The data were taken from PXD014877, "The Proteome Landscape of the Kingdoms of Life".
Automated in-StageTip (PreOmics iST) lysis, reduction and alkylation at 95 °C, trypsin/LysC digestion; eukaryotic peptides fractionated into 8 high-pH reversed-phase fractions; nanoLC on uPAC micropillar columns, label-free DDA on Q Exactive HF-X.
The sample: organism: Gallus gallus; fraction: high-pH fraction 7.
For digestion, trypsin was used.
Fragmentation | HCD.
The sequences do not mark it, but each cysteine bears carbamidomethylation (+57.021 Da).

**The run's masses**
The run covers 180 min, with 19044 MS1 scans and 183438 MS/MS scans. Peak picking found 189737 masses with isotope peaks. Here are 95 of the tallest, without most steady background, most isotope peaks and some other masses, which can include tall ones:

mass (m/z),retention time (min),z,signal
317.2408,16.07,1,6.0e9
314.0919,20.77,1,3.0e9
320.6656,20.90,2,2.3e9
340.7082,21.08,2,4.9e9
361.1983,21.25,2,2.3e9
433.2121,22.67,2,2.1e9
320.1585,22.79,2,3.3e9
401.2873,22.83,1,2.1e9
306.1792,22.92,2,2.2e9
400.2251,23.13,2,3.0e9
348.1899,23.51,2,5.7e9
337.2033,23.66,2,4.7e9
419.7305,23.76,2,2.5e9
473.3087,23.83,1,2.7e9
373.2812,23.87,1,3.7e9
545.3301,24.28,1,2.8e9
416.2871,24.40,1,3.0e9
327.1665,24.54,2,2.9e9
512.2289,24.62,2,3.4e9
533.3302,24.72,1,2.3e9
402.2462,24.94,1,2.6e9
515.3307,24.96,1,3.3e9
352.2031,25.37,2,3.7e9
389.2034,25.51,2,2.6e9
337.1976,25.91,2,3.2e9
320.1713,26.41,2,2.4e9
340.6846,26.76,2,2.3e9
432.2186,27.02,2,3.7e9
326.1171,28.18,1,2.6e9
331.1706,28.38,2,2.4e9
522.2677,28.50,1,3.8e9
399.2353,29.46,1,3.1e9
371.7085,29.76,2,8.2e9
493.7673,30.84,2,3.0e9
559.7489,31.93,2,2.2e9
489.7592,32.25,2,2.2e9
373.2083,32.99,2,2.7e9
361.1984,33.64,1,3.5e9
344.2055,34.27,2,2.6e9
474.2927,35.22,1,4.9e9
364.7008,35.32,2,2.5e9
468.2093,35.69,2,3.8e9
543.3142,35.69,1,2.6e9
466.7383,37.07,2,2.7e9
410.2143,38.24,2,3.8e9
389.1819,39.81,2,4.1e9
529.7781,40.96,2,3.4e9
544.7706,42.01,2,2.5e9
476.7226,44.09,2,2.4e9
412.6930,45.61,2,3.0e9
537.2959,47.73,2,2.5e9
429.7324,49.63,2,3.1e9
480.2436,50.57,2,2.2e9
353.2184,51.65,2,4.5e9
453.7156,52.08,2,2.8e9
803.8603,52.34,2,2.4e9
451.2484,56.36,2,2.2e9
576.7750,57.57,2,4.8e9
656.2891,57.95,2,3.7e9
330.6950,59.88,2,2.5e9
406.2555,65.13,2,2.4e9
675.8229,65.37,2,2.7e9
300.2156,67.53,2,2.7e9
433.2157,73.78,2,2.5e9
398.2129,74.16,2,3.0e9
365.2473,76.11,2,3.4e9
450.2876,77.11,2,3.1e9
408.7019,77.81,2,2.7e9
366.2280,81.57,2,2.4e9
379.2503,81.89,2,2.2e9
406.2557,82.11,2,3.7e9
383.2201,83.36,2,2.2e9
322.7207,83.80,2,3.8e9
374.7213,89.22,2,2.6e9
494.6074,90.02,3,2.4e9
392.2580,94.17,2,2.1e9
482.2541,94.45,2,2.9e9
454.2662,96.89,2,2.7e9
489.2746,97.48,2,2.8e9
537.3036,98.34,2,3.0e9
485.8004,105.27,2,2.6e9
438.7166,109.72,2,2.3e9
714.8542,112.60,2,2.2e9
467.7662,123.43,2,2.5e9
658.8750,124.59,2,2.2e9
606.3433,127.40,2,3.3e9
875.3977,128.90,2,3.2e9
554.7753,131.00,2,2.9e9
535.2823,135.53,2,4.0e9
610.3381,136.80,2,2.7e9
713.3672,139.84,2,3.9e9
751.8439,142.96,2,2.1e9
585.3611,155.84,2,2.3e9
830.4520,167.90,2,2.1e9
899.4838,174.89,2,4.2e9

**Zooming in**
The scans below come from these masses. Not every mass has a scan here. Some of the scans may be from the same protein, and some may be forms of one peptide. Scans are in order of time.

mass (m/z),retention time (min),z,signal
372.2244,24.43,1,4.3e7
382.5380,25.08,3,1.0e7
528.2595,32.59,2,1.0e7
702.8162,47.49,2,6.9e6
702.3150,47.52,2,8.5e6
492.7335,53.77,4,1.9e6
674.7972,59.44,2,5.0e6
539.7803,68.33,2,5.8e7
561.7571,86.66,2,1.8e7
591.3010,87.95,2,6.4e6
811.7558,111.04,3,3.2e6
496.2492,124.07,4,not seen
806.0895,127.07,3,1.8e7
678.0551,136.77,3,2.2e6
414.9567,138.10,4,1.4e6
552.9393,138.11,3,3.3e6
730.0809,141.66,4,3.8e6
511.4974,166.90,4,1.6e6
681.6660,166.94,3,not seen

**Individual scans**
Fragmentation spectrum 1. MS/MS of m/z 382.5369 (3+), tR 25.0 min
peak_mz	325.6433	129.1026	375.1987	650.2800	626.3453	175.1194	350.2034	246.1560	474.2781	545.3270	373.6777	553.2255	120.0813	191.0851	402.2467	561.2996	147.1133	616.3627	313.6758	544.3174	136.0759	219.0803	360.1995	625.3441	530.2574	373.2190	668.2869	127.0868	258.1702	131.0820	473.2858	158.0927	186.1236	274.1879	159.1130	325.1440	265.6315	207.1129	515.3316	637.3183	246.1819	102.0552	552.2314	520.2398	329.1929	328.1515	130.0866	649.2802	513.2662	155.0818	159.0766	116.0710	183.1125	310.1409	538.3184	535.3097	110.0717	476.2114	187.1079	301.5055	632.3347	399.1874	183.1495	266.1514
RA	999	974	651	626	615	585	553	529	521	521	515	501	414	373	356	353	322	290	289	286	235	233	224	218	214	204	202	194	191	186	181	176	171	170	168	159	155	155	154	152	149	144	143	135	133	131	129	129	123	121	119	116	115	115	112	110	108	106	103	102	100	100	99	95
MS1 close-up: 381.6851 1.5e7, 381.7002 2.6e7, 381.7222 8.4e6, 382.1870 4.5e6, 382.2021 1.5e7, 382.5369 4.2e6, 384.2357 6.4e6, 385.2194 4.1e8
Leading candidate: GKPTEASVEAR as its M+1 isotope
Conf.: near certain
Peaks accounted for: y3 at 375.1987 | y1 at 175.1194 | y2 at 246.1560 | y5 at 561.2996 | y1-NH3 at 158.0927 | b2 at 186.1236 | immonium E at 102.0552 | b5 at 513.2662 | y6 at 632.3347 | b3-NH3 at 266.1514

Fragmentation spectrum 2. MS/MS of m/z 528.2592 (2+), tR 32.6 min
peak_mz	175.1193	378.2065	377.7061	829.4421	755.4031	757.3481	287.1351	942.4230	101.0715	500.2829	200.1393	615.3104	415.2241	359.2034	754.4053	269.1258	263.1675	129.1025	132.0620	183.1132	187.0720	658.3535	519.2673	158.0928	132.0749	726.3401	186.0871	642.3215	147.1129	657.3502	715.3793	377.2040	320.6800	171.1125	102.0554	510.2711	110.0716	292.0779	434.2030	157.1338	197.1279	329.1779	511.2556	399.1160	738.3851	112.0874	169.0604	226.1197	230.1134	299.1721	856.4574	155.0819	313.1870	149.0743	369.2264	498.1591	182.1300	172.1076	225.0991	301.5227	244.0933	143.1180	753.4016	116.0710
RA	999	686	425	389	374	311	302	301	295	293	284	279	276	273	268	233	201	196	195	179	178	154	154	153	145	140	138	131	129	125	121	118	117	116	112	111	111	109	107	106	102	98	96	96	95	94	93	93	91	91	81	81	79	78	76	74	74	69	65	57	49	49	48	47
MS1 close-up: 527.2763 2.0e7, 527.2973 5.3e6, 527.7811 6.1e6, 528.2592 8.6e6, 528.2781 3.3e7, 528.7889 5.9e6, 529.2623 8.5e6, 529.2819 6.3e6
Leading candidate: LGQDDPAPSR
Conf.: near certain
Peaks accounted for: y1 at 175.1193 | y7 at 757.3481 | y9 at 942.4230 | immonium Q at 101.0715 | y3 at 359.2034 | y1-NH3 at 158.0928 | y6 at 642.3215 | b2 at 171.1125 | y5-NH3 at 510.2711 | y8-H2O++ at 434.2030 | immonium R-NH3 at 112.0874 | b3 at 299.1721 | a2 at 143.1180

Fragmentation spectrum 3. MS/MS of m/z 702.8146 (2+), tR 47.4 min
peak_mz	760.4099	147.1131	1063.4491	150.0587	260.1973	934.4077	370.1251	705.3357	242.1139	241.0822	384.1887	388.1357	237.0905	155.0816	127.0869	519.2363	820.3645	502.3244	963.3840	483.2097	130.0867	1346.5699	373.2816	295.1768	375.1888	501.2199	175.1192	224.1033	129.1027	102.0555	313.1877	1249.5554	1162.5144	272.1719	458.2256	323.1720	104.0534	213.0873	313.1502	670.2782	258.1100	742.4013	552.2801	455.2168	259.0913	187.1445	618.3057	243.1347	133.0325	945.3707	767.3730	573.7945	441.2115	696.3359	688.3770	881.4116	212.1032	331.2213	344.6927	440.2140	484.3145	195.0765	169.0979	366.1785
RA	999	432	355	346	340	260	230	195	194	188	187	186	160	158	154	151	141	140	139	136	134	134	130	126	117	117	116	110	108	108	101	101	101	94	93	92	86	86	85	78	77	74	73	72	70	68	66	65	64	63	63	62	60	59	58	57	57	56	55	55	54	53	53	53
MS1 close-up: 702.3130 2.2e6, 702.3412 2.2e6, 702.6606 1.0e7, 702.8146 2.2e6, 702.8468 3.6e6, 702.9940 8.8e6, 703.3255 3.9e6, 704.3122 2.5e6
Leading candidate: GPSVENDSVSCPR as its M+1 isotope
Conf.: near certain
Peaks accounted for: y9 at 1063.4491 | y8 at 934.4077 | y6 at 705.3357 | b3 at 242.1139 | b2 at 155.0816 | a2 at 127.0869 | y4 at 519.2363 | y7 at 820.3645 | y4-H2O at 501.2199 | y1 at 175.1192 | b3-H2O at 224.1033 | immonium E at 102.0555 | y11 at 1249.5554 | y10 at 1162.5144 | y2 at 272.1719 | b4-H2O at 323.1720 | y5 at 618.3057

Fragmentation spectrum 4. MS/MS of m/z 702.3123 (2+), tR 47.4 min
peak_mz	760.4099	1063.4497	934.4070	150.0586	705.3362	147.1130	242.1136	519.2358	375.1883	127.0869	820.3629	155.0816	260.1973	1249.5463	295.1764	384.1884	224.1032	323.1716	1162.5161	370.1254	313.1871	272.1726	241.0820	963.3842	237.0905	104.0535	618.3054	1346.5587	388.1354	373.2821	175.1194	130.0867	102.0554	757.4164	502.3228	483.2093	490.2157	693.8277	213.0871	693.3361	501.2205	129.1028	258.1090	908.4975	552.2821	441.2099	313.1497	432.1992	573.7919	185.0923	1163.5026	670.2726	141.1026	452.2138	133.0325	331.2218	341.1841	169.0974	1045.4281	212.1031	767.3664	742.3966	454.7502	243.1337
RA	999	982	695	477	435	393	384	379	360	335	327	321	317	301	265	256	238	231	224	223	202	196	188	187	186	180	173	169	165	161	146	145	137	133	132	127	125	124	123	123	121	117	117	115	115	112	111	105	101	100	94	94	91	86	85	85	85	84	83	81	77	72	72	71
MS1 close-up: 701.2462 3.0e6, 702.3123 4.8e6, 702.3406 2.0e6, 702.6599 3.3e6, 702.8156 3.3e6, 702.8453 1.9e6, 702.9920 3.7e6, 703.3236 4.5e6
Leading candidate: GPSVENDSVSCPR
Conf.: near certain
Peaks accounted for: y9 at 1063.4497 | y8 at 934.4070 | y6 at 705.3362 | b3 at 242.1136 | y4 at 519.2358 | a2 at 127.0869 | y7 at 820.3629 | b2 at 155.0816 | y11 at 1249.5463 | b3-H2O at 224.1032 | b4-H2O at 323.1716 | y10 at 1162.5161 | a4 at 313.1871 | y2 at 272.1726 | y5 at 618.3054 | y1 at 175.1194 | immonium E at 102.0554 | y4-H2O at 501.2205 | y3 at 432.1992 | internal PS at 185.0923 | b5-H2O at 452.2138 | b4 at 341.1841

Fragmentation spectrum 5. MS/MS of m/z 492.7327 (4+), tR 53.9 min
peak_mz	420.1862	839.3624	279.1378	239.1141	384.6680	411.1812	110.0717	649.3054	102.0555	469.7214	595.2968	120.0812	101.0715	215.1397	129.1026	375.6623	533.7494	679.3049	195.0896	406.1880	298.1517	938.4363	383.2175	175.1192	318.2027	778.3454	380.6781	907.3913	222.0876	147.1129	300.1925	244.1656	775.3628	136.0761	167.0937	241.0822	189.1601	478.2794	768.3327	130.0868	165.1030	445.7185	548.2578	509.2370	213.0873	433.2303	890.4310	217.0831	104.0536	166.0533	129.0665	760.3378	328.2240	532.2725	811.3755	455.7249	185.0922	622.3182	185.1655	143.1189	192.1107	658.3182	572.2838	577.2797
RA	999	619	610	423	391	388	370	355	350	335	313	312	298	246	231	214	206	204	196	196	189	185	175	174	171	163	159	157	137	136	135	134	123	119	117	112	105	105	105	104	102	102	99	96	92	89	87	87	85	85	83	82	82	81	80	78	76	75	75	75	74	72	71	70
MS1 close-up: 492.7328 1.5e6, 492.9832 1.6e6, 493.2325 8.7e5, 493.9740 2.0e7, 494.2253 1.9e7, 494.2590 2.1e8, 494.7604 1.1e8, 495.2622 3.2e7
Leading candidate: THPSHHLNFGMNPDHAR
Conf.: toss-up
Peaks accounted for: b2 at 239.1141 | immonium H at 110.0717 | y5 at 595.2968 | immonium F at 120.0812 | b6-H2O at 679.3049 | y5++ at 298.1517 | y3 at 383.2175 | y1 at 175.1192 | immonium M at 104.0536 | y3++ at 192.1107

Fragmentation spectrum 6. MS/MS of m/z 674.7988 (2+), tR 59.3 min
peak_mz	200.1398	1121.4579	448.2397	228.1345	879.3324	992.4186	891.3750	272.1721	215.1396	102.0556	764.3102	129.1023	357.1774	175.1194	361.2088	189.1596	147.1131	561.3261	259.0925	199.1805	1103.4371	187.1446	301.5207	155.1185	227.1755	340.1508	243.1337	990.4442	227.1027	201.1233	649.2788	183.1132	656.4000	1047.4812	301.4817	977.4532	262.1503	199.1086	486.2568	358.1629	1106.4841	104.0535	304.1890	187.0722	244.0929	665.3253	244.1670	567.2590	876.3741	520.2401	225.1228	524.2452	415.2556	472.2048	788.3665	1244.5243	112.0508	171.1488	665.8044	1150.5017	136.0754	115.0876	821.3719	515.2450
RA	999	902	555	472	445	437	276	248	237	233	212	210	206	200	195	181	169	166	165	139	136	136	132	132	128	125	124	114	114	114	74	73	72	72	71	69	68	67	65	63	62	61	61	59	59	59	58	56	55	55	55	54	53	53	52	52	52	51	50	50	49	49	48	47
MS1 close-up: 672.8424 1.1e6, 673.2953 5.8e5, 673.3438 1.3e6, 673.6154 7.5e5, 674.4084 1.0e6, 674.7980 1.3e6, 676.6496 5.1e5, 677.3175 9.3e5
Leading candidate: NIEIDDEEESR
Conf.: near certain
Peaks accounted for: a2 at 200.1398 | y9 at 1121.4579 | b2 at 228.1345 | y7 at 879.3324 | y8 at 992.4186 | internal IE-CO at 215.1396 | immonium E at 102.0556 | y6 at 764.3102 | b3 at 357.1774 | y1 at 175.1194 | internal EE at 259.0925 | b3-NH3 at 340.1508 | internal IE at 243.1337 | y5 at 649.2788 | y2 at 262.1503 | internal EID at 358.1629 | y4 at 520.2401 | internal IE-H2O at 225.1228

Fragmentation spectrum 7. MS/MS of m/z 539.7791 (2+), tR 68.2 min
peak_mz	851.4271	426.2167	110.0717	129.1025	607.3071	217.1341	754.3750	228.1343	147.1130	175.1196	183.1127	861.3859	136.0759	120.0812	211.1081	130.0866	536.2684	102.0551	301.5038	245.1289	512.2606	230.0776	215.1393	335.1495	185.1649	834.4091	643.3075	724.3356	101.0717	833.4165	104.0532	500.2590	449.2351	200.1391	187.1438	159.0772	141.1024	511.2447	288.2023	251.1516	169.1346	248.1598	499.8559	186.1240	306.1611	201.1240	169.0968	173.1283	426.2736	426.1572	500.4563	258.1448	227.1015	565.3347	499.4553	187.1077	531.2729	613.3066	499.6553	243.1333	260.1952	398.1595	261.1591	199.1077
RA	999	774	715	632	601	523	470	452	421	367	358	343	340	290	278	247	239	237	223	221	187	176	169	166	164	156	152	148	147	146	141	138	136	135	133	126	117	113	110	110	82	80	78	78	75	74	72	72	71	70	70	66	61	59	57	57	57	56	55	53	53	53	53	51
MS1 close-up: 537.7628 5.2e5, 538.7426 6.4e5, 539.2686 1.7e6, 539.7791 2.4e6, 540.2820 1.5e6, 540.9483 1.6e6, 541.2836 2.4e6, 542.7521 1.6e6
Leading candidate: LNPFASSTNK
Conf.: near certain
Peaks accounted for: y8 at 851.4271 | y8++ at 426.2167 | y1-H2O at 129.1025 | y6 at 607.3071 | internal PF-CO at 217.1341 | y7 at 754.3750 | b2 at 228.1343 | y1 at 147.1130 | immonium F at 120.0812 | b2-NH3 at 211.1081 | y1-NH3 at 130.0866 | y5 at 536.2684 | internal PF at 245.1289 | y8-H2O at 833.4165 | y4 at 449.2351 | a2 at 200.1391 | internal AS at 159.0772 | p-NH3++ at 531.2729 | y2 at 261.1591

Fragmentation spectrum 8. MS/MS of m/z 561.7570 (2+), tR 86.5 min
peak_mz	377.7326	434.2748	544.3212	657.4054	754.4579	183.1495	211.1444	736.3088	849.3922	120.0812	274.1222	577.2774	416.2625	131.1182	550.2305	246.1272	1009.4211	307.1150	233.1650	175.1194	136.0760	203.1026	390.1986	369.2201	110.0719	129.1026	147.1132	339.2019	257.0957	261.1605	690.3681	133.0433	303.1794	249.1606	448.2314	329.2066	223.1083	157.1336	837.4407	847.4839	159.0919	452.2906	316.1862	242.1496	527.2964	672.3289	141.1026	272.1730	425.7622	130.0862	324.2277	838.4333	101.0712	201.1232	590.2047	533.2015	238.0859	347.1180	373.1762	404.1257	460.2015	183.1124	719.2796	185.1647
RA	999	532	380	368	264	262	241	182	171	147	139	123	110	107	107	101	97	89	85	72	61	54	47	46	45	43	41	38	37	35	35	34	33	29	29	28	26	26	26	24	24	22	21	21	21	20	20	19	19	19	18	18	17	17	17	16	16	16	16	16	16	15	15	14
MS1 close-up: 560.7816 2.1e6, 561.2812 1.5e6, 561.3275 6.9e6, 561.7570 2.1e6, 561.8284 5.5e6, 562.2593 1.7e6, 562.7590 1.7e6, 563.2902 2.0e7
Leading candidate: ICIWCNEK
Conf.: likely
Competing matches: ICLWCNEK (long shot)
Peaks accounted for (first sequence): y5 at 736.3088 | y6 at 849.3922 | b2 at 274.1222 | y4 at 550.2305 | a2 at 246.1272 | y7 at 1009.4211 | y3 at 390.1986 | y1-H2O at 129.1026 | y1 at 147.1132 | immonium C(cam) at 133.0433 | immonium W at 159.0919 | y1-NH3 at 130.0862 | y4-NH3 at 533.2015 | y3-NH3 at 373.1762 | y5-NH3 at 719.2796

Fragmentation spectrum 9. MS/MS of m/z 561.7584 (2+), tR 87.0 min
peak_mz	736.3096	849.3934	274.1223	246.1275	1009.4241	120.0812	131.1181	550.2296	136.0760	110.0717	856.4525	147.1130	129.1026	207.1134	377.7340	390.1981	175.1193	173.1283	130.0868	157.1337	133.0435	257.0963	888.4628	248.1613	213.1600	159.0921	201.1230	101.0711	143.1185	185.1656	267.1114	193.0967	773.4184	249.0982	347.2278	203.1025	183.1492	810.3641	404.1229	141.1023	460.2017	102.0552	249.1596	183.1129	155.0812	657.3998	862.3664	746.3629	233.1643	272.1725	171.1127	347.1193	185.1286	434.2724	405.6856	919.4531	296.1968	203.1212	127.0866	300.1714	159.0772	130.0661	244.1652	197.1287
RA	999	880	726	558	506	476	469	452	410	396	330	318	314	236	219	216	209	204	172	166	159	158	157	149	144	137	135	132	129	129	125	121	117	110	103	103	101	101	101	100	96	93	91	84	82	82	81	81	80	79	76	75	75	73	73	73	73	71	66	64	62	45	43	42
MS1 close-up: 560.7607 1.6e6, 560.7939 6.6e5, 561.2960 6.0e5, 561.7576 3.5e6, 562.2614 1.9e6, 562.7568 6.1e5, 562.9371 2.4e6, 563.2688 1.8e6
Leading candidate: ICIWCNEK
Conf.: likely
Competing matches: ICLWCNEK (long shot)
Peaks accounted for (first sequence): y5 at 736.3096 | y6 at 849.3934 | b2 at 274.1223 | a2 at 246.1275 | y7 at 1009.4241 | y4 at 550.2296 | y1 at 147.1130 | y1-H2O at 129.1026 | y3 at 390.1981 | y1-NH3 at 130.0868 | immonium C(cam) at 133.0435 | immonium W at 159.0921 | internal CNE at 404.1229 | internal CIW at 460.2017 | immonium E at 102.0552

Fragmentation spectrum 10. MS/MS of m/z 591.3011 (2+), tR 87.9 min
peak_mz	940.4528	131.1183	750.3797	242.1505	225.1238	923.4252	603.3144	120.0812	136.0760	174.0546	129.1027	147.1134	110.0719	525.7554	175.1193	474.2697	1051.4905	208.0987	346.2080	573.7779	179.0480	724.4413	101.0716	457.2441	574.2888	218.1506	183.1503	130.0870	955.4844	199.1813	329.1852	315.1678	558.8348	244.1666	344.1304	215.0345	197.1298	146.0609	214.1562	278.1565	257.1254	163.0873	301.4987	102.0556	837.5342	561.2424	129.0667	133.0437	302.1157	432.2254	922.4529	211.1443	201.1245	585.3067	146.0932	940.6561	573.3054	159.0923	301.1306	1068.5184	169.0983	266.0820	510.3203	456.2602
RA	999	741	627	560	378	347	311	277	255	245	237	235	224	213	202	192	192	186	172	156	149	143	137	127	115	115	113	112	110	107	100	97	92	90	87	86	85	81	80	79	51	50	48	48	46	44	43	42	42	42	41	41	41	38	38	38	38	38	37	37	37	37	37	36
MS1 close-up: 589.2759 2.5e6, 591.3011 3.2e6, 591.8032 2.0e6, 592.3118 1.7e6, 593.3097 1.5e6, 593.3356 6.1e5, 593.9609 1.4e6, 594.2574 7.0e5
Leading candidate: LQW[Trp->Kynurenin]FEQQAK
Conf.: very likely
Peaks accounted for: y7 at 940.4528 | y6 at 750.3797 | b2 at 242.1505 | b2-NH3 at 225.1238 | y7-NH3 at 923.4252 | y5 at 603.3144 | immonium F at 120.0812 | y1-H2O at 129.1027 | y1 at 147.1134 | y8-H2O++ at 525.7554 | y4 at 474.2697 | y8-NH3 at 1051.4905 | y3 at 346.2080 | immonium Q at 101.0716 | y4-NH3 at 457.2441 | y2 at 218.1506 | y1-NH3 at 130.0870 | y3-NH3 at 329.1852 | a2 at 214.1562 | internal QQ at 257.1254 | immonium E at 102.0556 | b3 at 432.2254 | y7-H2O at 922.4529 | y2-NH3 at 201.1245 | y5-H2O at 585.3067 | immonium W at 159.0923 | y8 at 1068.5184 | y4-H2O at 456.2602

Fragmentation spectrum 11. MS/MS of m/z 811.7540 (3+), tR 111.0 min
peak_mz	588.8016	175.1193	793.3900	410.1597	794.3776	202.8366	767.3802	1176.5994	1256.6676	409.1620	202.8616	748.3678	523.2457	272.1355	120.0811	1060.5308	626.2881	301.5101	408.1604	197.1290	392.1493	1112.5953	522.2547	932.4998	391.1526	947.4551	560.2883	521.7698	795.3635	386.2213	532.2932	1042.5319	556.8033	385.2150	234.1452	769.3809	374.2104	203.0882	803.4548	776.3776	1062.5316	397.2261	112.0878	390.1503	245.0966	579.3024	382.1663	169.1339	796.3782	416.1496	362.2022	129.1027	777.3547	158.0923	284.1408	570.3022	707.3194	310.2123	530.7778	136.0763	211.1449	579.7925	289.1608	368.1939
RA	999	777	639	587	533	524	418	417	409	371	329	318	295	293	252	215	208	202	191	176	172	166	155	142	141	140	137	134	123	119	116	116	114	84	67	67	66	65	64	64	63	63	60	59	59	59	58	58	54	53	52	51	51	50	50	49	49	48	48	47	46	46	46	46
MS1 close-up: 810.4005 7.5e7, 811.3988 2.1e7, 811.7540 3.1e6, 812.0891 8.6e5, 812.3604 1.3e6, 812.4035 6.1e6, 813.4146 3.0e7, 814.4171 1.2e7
Leading candidate: VPLPPSHASSSPVPM[Oxidation]ESAGLLQSK as its M+1 isotope
Conf.: very likely
Peaks accounted for: y11++ at 588.8016 | y11 at 1176.5994 | b13 at 1256.6676 | b11 at 1060.5308 | b2 at 197.1290 | y11-CH4SO at 1112.5953 | y9 at 932.4998 | b11-H2O++ at 521.7698 | b11-H2O at 1042.5319 | y11-CH4SO++ at 556.8033 | y2 at 234.1452 | y8 at 803.4548 | y10-NH3 at 1062.5316 | b12++ at 579.3024 | a2 at 169.1339 | y3 at 362.2022 | y1-H2O at 129.1027 | b12-H2O++ at 570.3022 | b3 at 310.2123 | b11++ at 530.7778 | y11-H2O++ at 579.7925

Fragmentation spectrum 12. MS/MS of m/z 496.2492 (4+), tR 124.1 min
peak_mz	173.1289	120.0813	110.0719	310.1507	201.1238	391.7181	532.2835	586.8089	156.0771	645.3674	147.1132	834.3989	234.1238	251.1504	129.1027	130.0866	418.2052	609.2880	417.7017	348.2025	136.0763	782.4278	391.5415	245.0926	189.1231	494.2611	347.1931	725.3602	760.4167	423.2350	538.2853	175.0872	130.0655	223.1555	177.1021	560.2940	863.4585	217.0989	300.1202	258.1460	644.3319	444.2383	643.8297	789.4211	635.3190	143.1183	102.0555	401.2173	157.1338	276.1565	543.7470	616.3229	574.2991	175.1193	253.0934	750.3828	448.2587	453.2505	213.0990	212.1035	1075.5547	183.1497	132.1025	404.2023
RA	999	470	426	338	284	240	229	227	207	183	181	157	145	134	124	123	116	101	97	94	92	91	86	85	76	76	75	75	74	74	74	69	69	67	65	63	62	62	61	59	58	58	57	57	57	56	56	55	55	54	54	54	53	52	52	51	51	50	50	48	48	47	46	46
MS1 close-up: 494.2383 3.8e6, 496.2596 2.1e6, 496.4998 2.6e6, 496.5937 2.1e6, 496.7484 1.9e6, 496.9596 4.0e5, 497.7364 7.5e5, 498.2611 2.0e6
Leading candidate: NFSAIHLIHDPQDFAEK
Conf.: near certain
Peaks accounted for: immonium F at 120.0813 | immonium H at 110.0719 | y1 at 147.1132 | y7 at 834.3989 | a2 at 234.1238 | y1-H2O at 129.1027 | y1-NH3 at 130.0866 | y5 at 609.2880 | y7++ at 417.7017 | b2-NH3 at 245.0926 | y4 at 494.2611 | y3 at 347.1931 | y12++ at 725.3602 | y2-H2O at 258.1460 | immonium E at 102.0555 | y2 at 276.1565 | y9++ at 543.7470 | y15+++ at 574.2991

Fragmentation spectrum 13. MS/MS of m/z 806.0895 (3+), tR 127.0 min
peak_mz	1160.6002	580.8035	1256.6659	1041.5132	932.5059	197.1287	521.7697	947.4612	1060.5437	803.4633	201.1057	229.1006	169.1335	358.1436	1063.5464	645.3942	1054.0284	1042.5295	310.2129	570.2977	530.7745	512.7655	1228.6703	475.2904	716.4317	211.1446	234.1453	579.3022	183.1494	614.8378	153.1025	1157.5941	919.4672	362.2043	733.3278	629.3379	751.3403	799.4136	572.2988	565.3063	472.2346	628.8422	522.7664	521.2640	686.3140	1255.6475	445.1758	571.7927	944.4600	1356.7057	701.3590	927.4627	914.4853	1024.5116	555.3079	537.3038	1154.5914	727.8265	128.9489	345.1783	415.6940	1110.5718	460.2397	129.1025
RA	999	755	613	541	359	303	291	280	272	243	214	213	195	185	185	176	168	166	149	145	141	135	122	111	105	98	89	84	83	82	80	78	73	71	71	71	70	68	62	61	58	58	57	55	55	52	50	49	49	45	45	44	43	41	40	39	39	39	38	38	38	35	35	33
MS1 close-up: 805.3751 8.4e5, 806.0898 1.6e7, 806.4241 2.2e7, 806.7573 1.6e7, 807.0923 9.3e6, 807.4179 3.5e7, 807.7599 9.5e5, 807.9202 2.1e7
Leading candidate: VPLPPSHASSSPVPMESAGLLQSK
Conf.: near certain
Peaks accounted for: y11 at 1160.6002 | y11++ at 580.8035 | b13 at 1256.6659 | y9 at 932.5059 | b2 at 197.1287 | b11-H2O++ at 521.7697 | b11 at 1060.5437 | y8 at 803.4633 | internal PM-CO at 201.1057 | internal PM at 229.1006 | a2 at 169.1335 | internal PME at 358.1436 | y10 at 1063.5464 | y6 at 645.3942 | y21++ at 1054.0284 | b11-H2O at 1042.5295 | b3 at 310.2129 | b12-H2O++ at 570.2977 | b11++ at 530.7745 | a13 at 1228.6703 | y4 at 475.2904 | y7 at 716.4317 | internal PL at 211.1446 | y2 at 234.1453 | b12++ at 579.3022 | internal PL-CO at 183.1494 | b12 at 1157.5941 | y3 at 362.2043 | internal PLPPSH at 629.3379 | y11-H2O++ M+1 at 572.2988 | b13++ at 628.8422 | internal PMES at 445.1758 | y11-H2O++ at 571.7927 | y3-NH3 at 345.1783 | y22++ at 1110.5718 | y1-H2O at 129.1025

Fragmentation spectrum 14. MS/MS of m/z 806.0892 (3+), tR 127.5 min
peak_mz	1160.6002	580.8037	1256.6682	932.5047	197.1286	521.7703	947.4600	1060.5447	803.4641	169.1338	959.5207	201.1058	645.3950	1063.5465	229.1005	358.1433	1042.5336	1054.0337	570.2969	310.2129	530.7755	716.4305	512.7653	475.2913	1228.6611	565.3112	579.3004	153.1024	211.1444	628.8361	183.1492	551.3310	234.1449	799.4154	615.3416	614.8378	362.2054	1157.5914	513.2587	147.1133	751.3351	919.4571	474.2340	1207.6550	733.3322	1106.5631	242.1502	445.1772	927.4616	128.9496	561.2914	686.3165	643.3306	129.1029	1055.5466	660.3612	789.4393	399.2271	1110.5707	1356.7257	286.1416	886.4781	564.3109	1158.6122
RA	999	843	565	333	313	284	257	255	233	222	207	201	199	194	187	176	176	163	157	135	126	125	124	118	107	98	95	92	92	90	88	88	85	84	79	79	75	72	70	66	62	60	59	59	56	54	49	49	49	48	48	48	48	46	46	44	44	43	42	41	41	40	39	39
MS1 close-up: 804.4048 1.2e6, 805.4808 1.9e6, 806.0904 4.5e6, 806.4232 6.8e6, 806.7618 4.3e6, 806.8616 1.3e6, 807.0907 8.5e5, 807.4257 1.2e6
Same precursor as scan 13. Recurring here: scan 13's y7, y8, y9, y10, y11, y11++, y21++ and y22++.
Leading candidate: VPLPPSHASSSPVPMESAGLLQSK
Conf.: near certain
Peaks accounted for: y11 at 1160.6002 | y11++ at 580.8037 | b13 at 1256.6682 | y9 at 932.5047 | b2 at 197.1286 | b11-H2O++ at 521.7703 | b11 at 1060.5447 | y8 at 803.4641 | a2 at 169.1338 | internal PM-CO at 201.1058 | y6 at 645.3950 | y10 at 1063.5465 | internal PM at 229.1005 | internal PME at 358.1433 | b11-H2O at 1042.5336 | y21++ at 1054.0337 | b12-H2O++ at 570.2969 | b3 at 310.2129 | b11++ at 530.7755 | y7 at 716.4305 | y4 at 475.2913 | b12++ at 579.3004 | internal PL at 211.1444 | b13++ at 628.8361 | internal PL-CO at 183.1492 | y2 at 234.1449 | y3 at 362.2054 | b12 at 1157.5914 | y1 at 147.1133 | internal LQ at 242.1502 | internal PMES at 445.1772 | y1-H2O at 129.1029 | y22++ at 1110.5707 | y13 at 1356.7257 | b9 at 886.4781

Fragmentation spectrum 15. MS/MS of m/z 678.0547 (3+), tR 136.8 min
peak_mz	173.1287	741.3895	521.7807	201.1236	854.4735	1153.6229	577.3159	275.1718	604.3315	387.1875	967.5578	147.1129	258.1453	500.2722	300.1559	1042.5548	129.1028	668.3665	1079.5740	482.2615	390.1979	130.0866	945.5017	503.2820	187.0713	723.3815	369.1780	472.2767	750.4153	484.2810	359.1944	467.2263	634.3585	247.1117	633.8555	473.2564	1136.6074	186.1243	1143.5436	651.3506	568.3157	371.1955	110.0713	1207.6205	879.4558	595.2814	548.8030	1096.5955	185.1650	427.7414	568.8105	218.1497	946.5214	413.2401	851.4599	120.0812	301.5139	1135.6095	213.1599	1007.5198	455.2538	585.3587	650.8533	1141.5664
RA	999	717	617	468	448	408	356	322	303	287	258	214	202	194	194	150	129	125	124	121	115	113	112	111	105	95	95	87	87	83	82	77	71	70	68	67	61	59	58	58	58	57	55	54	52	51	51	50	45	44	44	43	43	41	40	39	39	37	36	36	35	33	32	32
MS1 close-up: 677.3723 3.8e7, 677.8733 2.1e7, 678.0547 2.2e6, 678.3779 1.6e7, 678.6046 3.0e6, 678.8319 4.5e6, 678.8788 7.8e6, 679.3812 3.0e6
Leading candidate: no peptide assigned

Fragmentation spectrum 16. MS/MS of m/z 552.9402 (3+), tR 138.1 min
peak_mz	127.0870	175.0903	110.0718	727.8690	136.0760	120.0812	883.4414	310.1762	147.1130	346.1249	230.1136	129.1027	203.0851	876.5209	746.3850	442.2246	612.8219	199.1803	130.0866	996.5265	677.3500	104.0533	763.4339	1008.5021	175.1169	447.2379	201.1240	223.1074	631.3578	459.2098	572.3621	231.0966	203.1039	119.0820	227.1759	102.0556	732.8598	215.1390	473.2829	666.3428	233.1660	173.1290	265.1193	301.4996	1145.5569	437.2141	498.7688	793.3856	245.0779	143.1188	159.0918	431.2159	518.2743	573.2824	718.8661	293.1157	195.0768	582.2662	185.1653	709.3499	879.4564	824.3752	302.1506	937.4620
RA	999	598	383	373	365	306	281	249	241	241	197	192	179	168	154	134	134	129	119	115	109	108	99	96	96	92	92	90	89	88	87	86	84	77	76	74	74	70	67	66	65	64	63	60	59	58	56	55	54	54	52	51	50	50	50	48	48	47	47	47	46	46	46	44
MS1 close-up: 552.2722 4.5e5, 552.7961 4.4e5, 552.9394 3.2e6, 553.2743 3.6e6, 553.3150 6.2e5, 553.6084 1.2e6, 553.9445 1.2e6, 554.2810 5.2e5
Leading candidate: AMTEDLLHDLAHYK
Conf.: near certain
Peaks accounted for: a2 at 175.0903 | immonium H at 110.0718 | y12++ at 727.8690 | immonium Y at 136.0760 | y7 at 883.4414 | y2 at 310.1762 | y1 at 147.1130 | internal TED at 346.1249 | y1-H2O at 129.1027 | b2 at 203.0851 | y6 at 746.3850 | y7++ at 442.2246 | y10++ at 612.8219 | internal LL-CO at 199.1803 | y1-NH3 at 130.0866 | y8 at 996.5265 | y11++ at 677.3500 | immonium M at 104.0533 | y3 at 447.2379 | y5 at 631.3578 | internal TEDL at 459.2098 | internal TE at 231.0966 | internal TE-CO at 203.1039 | internal LL at 227.1759 | immonium E at 102.0556 | internal HDLA at 437.2141 | y8++ at 498.7688 | y13++ at 793.3856 | internal ED at 245.0779 | y4 at 518.2743 | y12-H2O++ at 718.8661

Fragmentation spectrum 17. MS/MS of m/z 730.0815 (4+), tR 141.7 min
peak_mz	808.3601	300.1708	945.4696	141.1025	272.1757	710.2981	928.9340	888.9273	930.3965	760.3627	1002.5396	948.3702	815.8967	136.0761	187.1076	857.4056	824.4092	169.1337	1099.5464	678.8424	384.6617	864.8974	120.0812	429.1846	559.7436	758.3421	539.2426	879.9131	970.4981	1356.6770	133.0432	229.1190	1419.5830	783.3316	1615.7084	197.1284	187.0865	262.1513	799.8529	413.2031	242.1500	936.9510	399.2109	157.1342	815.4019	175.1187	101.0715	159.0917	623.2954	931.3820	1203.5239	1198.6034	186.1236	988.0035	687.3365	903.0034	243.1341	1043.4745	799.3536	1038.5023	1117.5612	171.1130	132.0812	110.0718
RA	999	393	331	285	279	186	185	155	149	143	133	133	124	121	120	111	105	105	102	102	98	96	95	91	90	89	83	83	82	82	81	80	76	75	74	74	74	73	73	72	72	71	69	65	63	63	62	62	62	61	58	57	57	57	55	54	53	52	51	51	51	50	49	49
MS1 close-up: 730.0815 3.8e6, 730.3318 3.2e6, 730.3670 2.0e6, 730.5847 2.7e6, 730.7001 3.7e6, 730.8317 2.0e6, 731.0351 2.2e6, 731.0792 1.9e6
Leading candidate: QAEAESTCAIGAIPVTDCLFCSHHSR
Conf.: near certain
Peaks accounted for: y13++ at 808.3601 | y11++ at 710.2981 | y16++ at 928.9340 | y7 at 930.3965 | b9 at 948.3702 | y14++ at 864.8974 | immonium F at 120.0812 | y13+++ at 539.2426 | immonium C(cam) at 133.0432 | y11 at 1419.5830 | y6 at 783.3316 | y13 at 1615.7084 | y2 at 262.1513 | y13-NH3++ at 799.8529 | internal PVTD at 413.2031 | internal AIG at 242.1500 | y3 at 399.2109 | y1 at 175.1187 | a1 at 101.0715 | y5 at 623.2954 | y9 at 1203.5239 | y8 at 1043.4745 | y13-H2O++ at 799.3536 | immonium H at 110.0718
Likely co-fragmented peptide: LWIEQYGTVEIVNHSTGDK/3 at m/z 730.37, with b2 at 300.1708 | y7 at 758.3421 | y8 at 857.4056 | y9 at 970.4981 | y11 at 1198.6034 | y13 at 1356.6770

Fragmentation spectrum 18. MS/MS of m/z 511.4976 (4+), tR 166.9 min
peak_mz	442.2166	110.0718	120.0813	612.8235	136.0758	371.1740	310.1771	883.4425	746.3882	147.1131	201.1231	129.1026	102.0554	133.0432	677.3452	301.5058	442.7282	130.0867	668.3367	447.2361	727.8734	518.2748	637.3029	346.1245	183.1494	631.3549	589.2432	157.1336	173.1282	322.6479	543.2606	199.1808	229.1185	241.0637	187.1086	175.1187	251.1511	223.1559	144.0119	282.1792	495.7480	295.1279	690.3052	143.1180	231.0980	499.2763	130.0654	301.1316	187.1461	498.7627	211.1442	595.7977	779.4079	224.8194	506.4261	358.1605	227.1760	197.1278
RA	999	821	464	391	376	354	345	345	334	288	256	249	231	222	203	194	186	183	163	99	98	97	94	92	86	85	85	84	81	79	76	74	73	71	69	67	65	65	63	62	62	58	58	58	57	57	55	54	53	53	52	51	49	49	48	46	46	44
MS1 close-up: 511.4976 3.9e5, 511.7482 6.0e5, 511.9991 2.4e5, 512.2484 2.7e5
Against scan 16, the neutral mass is about 386.16 Da heavier. Shared peaks include that scan's y4, y5, y6, y7, y8++, y10++, y11++ and y12++. Moved by the same mass: that scan's b2 to 589.2432 (b5 here).
Leading candidate: CPLAM[Oxidation]TEDLLHDLAHYK
Conf.: near certain
Peaks accounted for: b4 at 442.2166 | immonium H at 110.0718 | y10++ at 612.8235 | immonium Y at 136.0758 | b3 at 371.1740 | y2 at 310.1771 | y7 at 883.4425 | y6 at 746.3882 | y1 at 147.1131 | internal DL-CO at 201.1231 | y1-H2O at 129.1026 | immonium E at 102.0554 | a1 at 133.0432 | y11++ at 677.3452 | y1-NH3 at 130.0867 | y11-H2O++ at 668.3367 | y3 at 447.2361 | y12++ at 727.8734 | y4 at 518.2748 | internal TED at 346.1245 | internal PL-CO at 183.1494 | y5 at 631.3549 | b5 at 589.2432 | internal LL-CO at 199.1808 | internal DL at 229.1185 | internal LH at 251.1511 | internal LH-CO at 223.1559 | internal PLA at 282.1792 | b6 at 690.3052 | internal TE at 231.0980 | internal HY at 301.1316 | y8++ at 498.7627 | internal PL at 211.1442 | internal EDL at 358.1605 | internal LL at 227.1760

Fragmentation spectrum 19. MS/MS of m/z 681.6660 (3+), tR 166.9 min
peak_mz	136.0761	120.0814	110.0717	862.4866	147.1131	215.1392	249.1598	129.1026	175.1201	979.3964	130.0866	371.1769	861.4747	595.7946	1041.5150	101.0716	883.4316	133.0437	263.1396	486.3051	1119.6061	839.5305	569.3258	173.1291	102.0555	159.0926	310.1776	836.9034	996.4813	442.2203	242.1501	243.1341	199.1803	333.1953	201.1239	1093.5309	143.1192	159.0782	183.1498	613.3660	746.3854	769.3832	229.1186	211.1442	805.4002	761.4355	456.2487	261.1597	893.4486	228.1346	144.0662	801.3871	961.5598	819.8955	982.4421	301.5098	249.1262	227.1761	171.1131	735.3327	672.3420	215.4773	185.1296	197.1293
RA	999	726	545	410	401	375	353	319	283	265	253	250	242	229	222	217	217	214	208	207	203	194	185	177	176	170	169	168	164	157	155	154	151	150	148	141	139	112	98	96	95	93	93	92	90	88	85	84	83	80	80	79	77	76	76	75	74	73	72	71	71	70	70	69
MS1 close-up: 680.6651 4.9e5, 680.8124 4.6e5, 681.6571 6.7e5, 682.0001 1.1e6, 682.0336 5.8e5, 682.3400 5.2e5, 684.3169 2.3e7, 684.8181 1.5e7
Same neutral mass as scan 18, in a different charge state and at about the same time. Shared peaks include that scan's b3, y1, y2 and y6.
Leading candidate: CPLAM[Oxidation]TEDLLHDLAHYK
Conf.: very likely
Peaks accounted for: immonium Y at 136.0761 | immonium H at 110.0717 | y1 at 147.1131 | y1-H2O at 129.1026 | y1-NH3 at 130.0866 | b3 at 371.1769 | a1 at 133.0437 | immonium E at 102.0555 | y2 at 310.1776 | y14++ at 836.9034 | y6 at 746.3854 | y13-CH4SO++ at 769.3832 | y15++ at 893.4486 | y13++ at 801.3871

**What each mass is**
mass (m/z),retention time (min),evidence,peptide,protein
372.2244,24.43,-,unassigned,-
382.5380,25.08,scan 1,GKPTEASVEAR as its M+1 isotope,SDAD1
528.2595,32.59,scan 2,LGQDDPAPSR,Ribonuclease 3 (Q5ZIR3)
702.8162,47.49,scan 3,GPSVENDSVSCPR as its M+1 isotope,Ribonuclease 3 (Q5ZIR3)
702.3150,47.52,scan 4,GPSVENDSVSCPR,Ribonuclease 3 (Q5ZIR3)
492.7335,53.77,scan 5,THPSHHLNFGMNPDHAR (uncertain),"Ribonuclease 3 (Q5ZIR3), if the peptide is right"
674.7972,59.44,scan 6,NIEIDDEEESR,SDAD1
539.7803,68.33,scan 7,LNPFASSTNK,SDAD1
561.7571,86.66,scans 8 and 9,ICIWCNEK (I or L uncertain),ZNF622
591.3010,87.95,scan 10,LQW[Trp->Kynurenin]FEQQAK,ZNF622
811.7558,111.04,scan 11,VPLPPSHASSSPVPM[Oxidation]ESAGLLQSK as its M+1 isotope,ZNF622
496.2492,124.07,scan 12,NFSAIHLIHDPQDFAEK,SDAD1
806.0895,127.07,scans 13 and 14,VPLPPSHASSSPVPMESAGLLQSK,ZNF622
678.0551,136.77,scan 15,unassigned,-
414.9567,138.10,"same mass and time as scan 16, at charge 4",AMTEDLLHDLAHYK,SDAD1
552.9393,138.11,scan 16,AMTEDLLHDLAHYK,SDAD1
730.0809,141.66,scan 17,QAEAESTCAIGAIPVTDCLFCSHHSR,ZNF622
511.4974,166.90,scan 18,CPLAM[Oxidation]TEDLLHDLAHYK,SDAD1
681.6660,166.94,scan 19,CPLAM[Oxidation]TEDLLHDLAHYK,SDAD1

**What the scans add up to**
- Scans 1, 6, 7, 12, 16, 18 and 19: 6 peptides of Protein SDA1 (SDAD1, A0A8V0XLN0). These scans cover residues 322-338, 444-460, 492-502, 622-632 and 676-685 of its 730 residues.
- Scans 2, 3 and 4: 2 peptides of Ribonuclease 3 (RCJMB04_24a21, Q5ZIR3). These scans cover residues 628-640 and 914-923 of its 1336 residues. Scan 5 may belong here too.
- Scans 8, 9, 10, 11, 13, 14 and 17: 4 peptides of Cytoplasmic 60S subunit biogenesis factor ZNF622 (ZNF622, Q90Y35). These scans cover residues 147-170, 179-187, 229-254 and 296-303 of its 405 residues.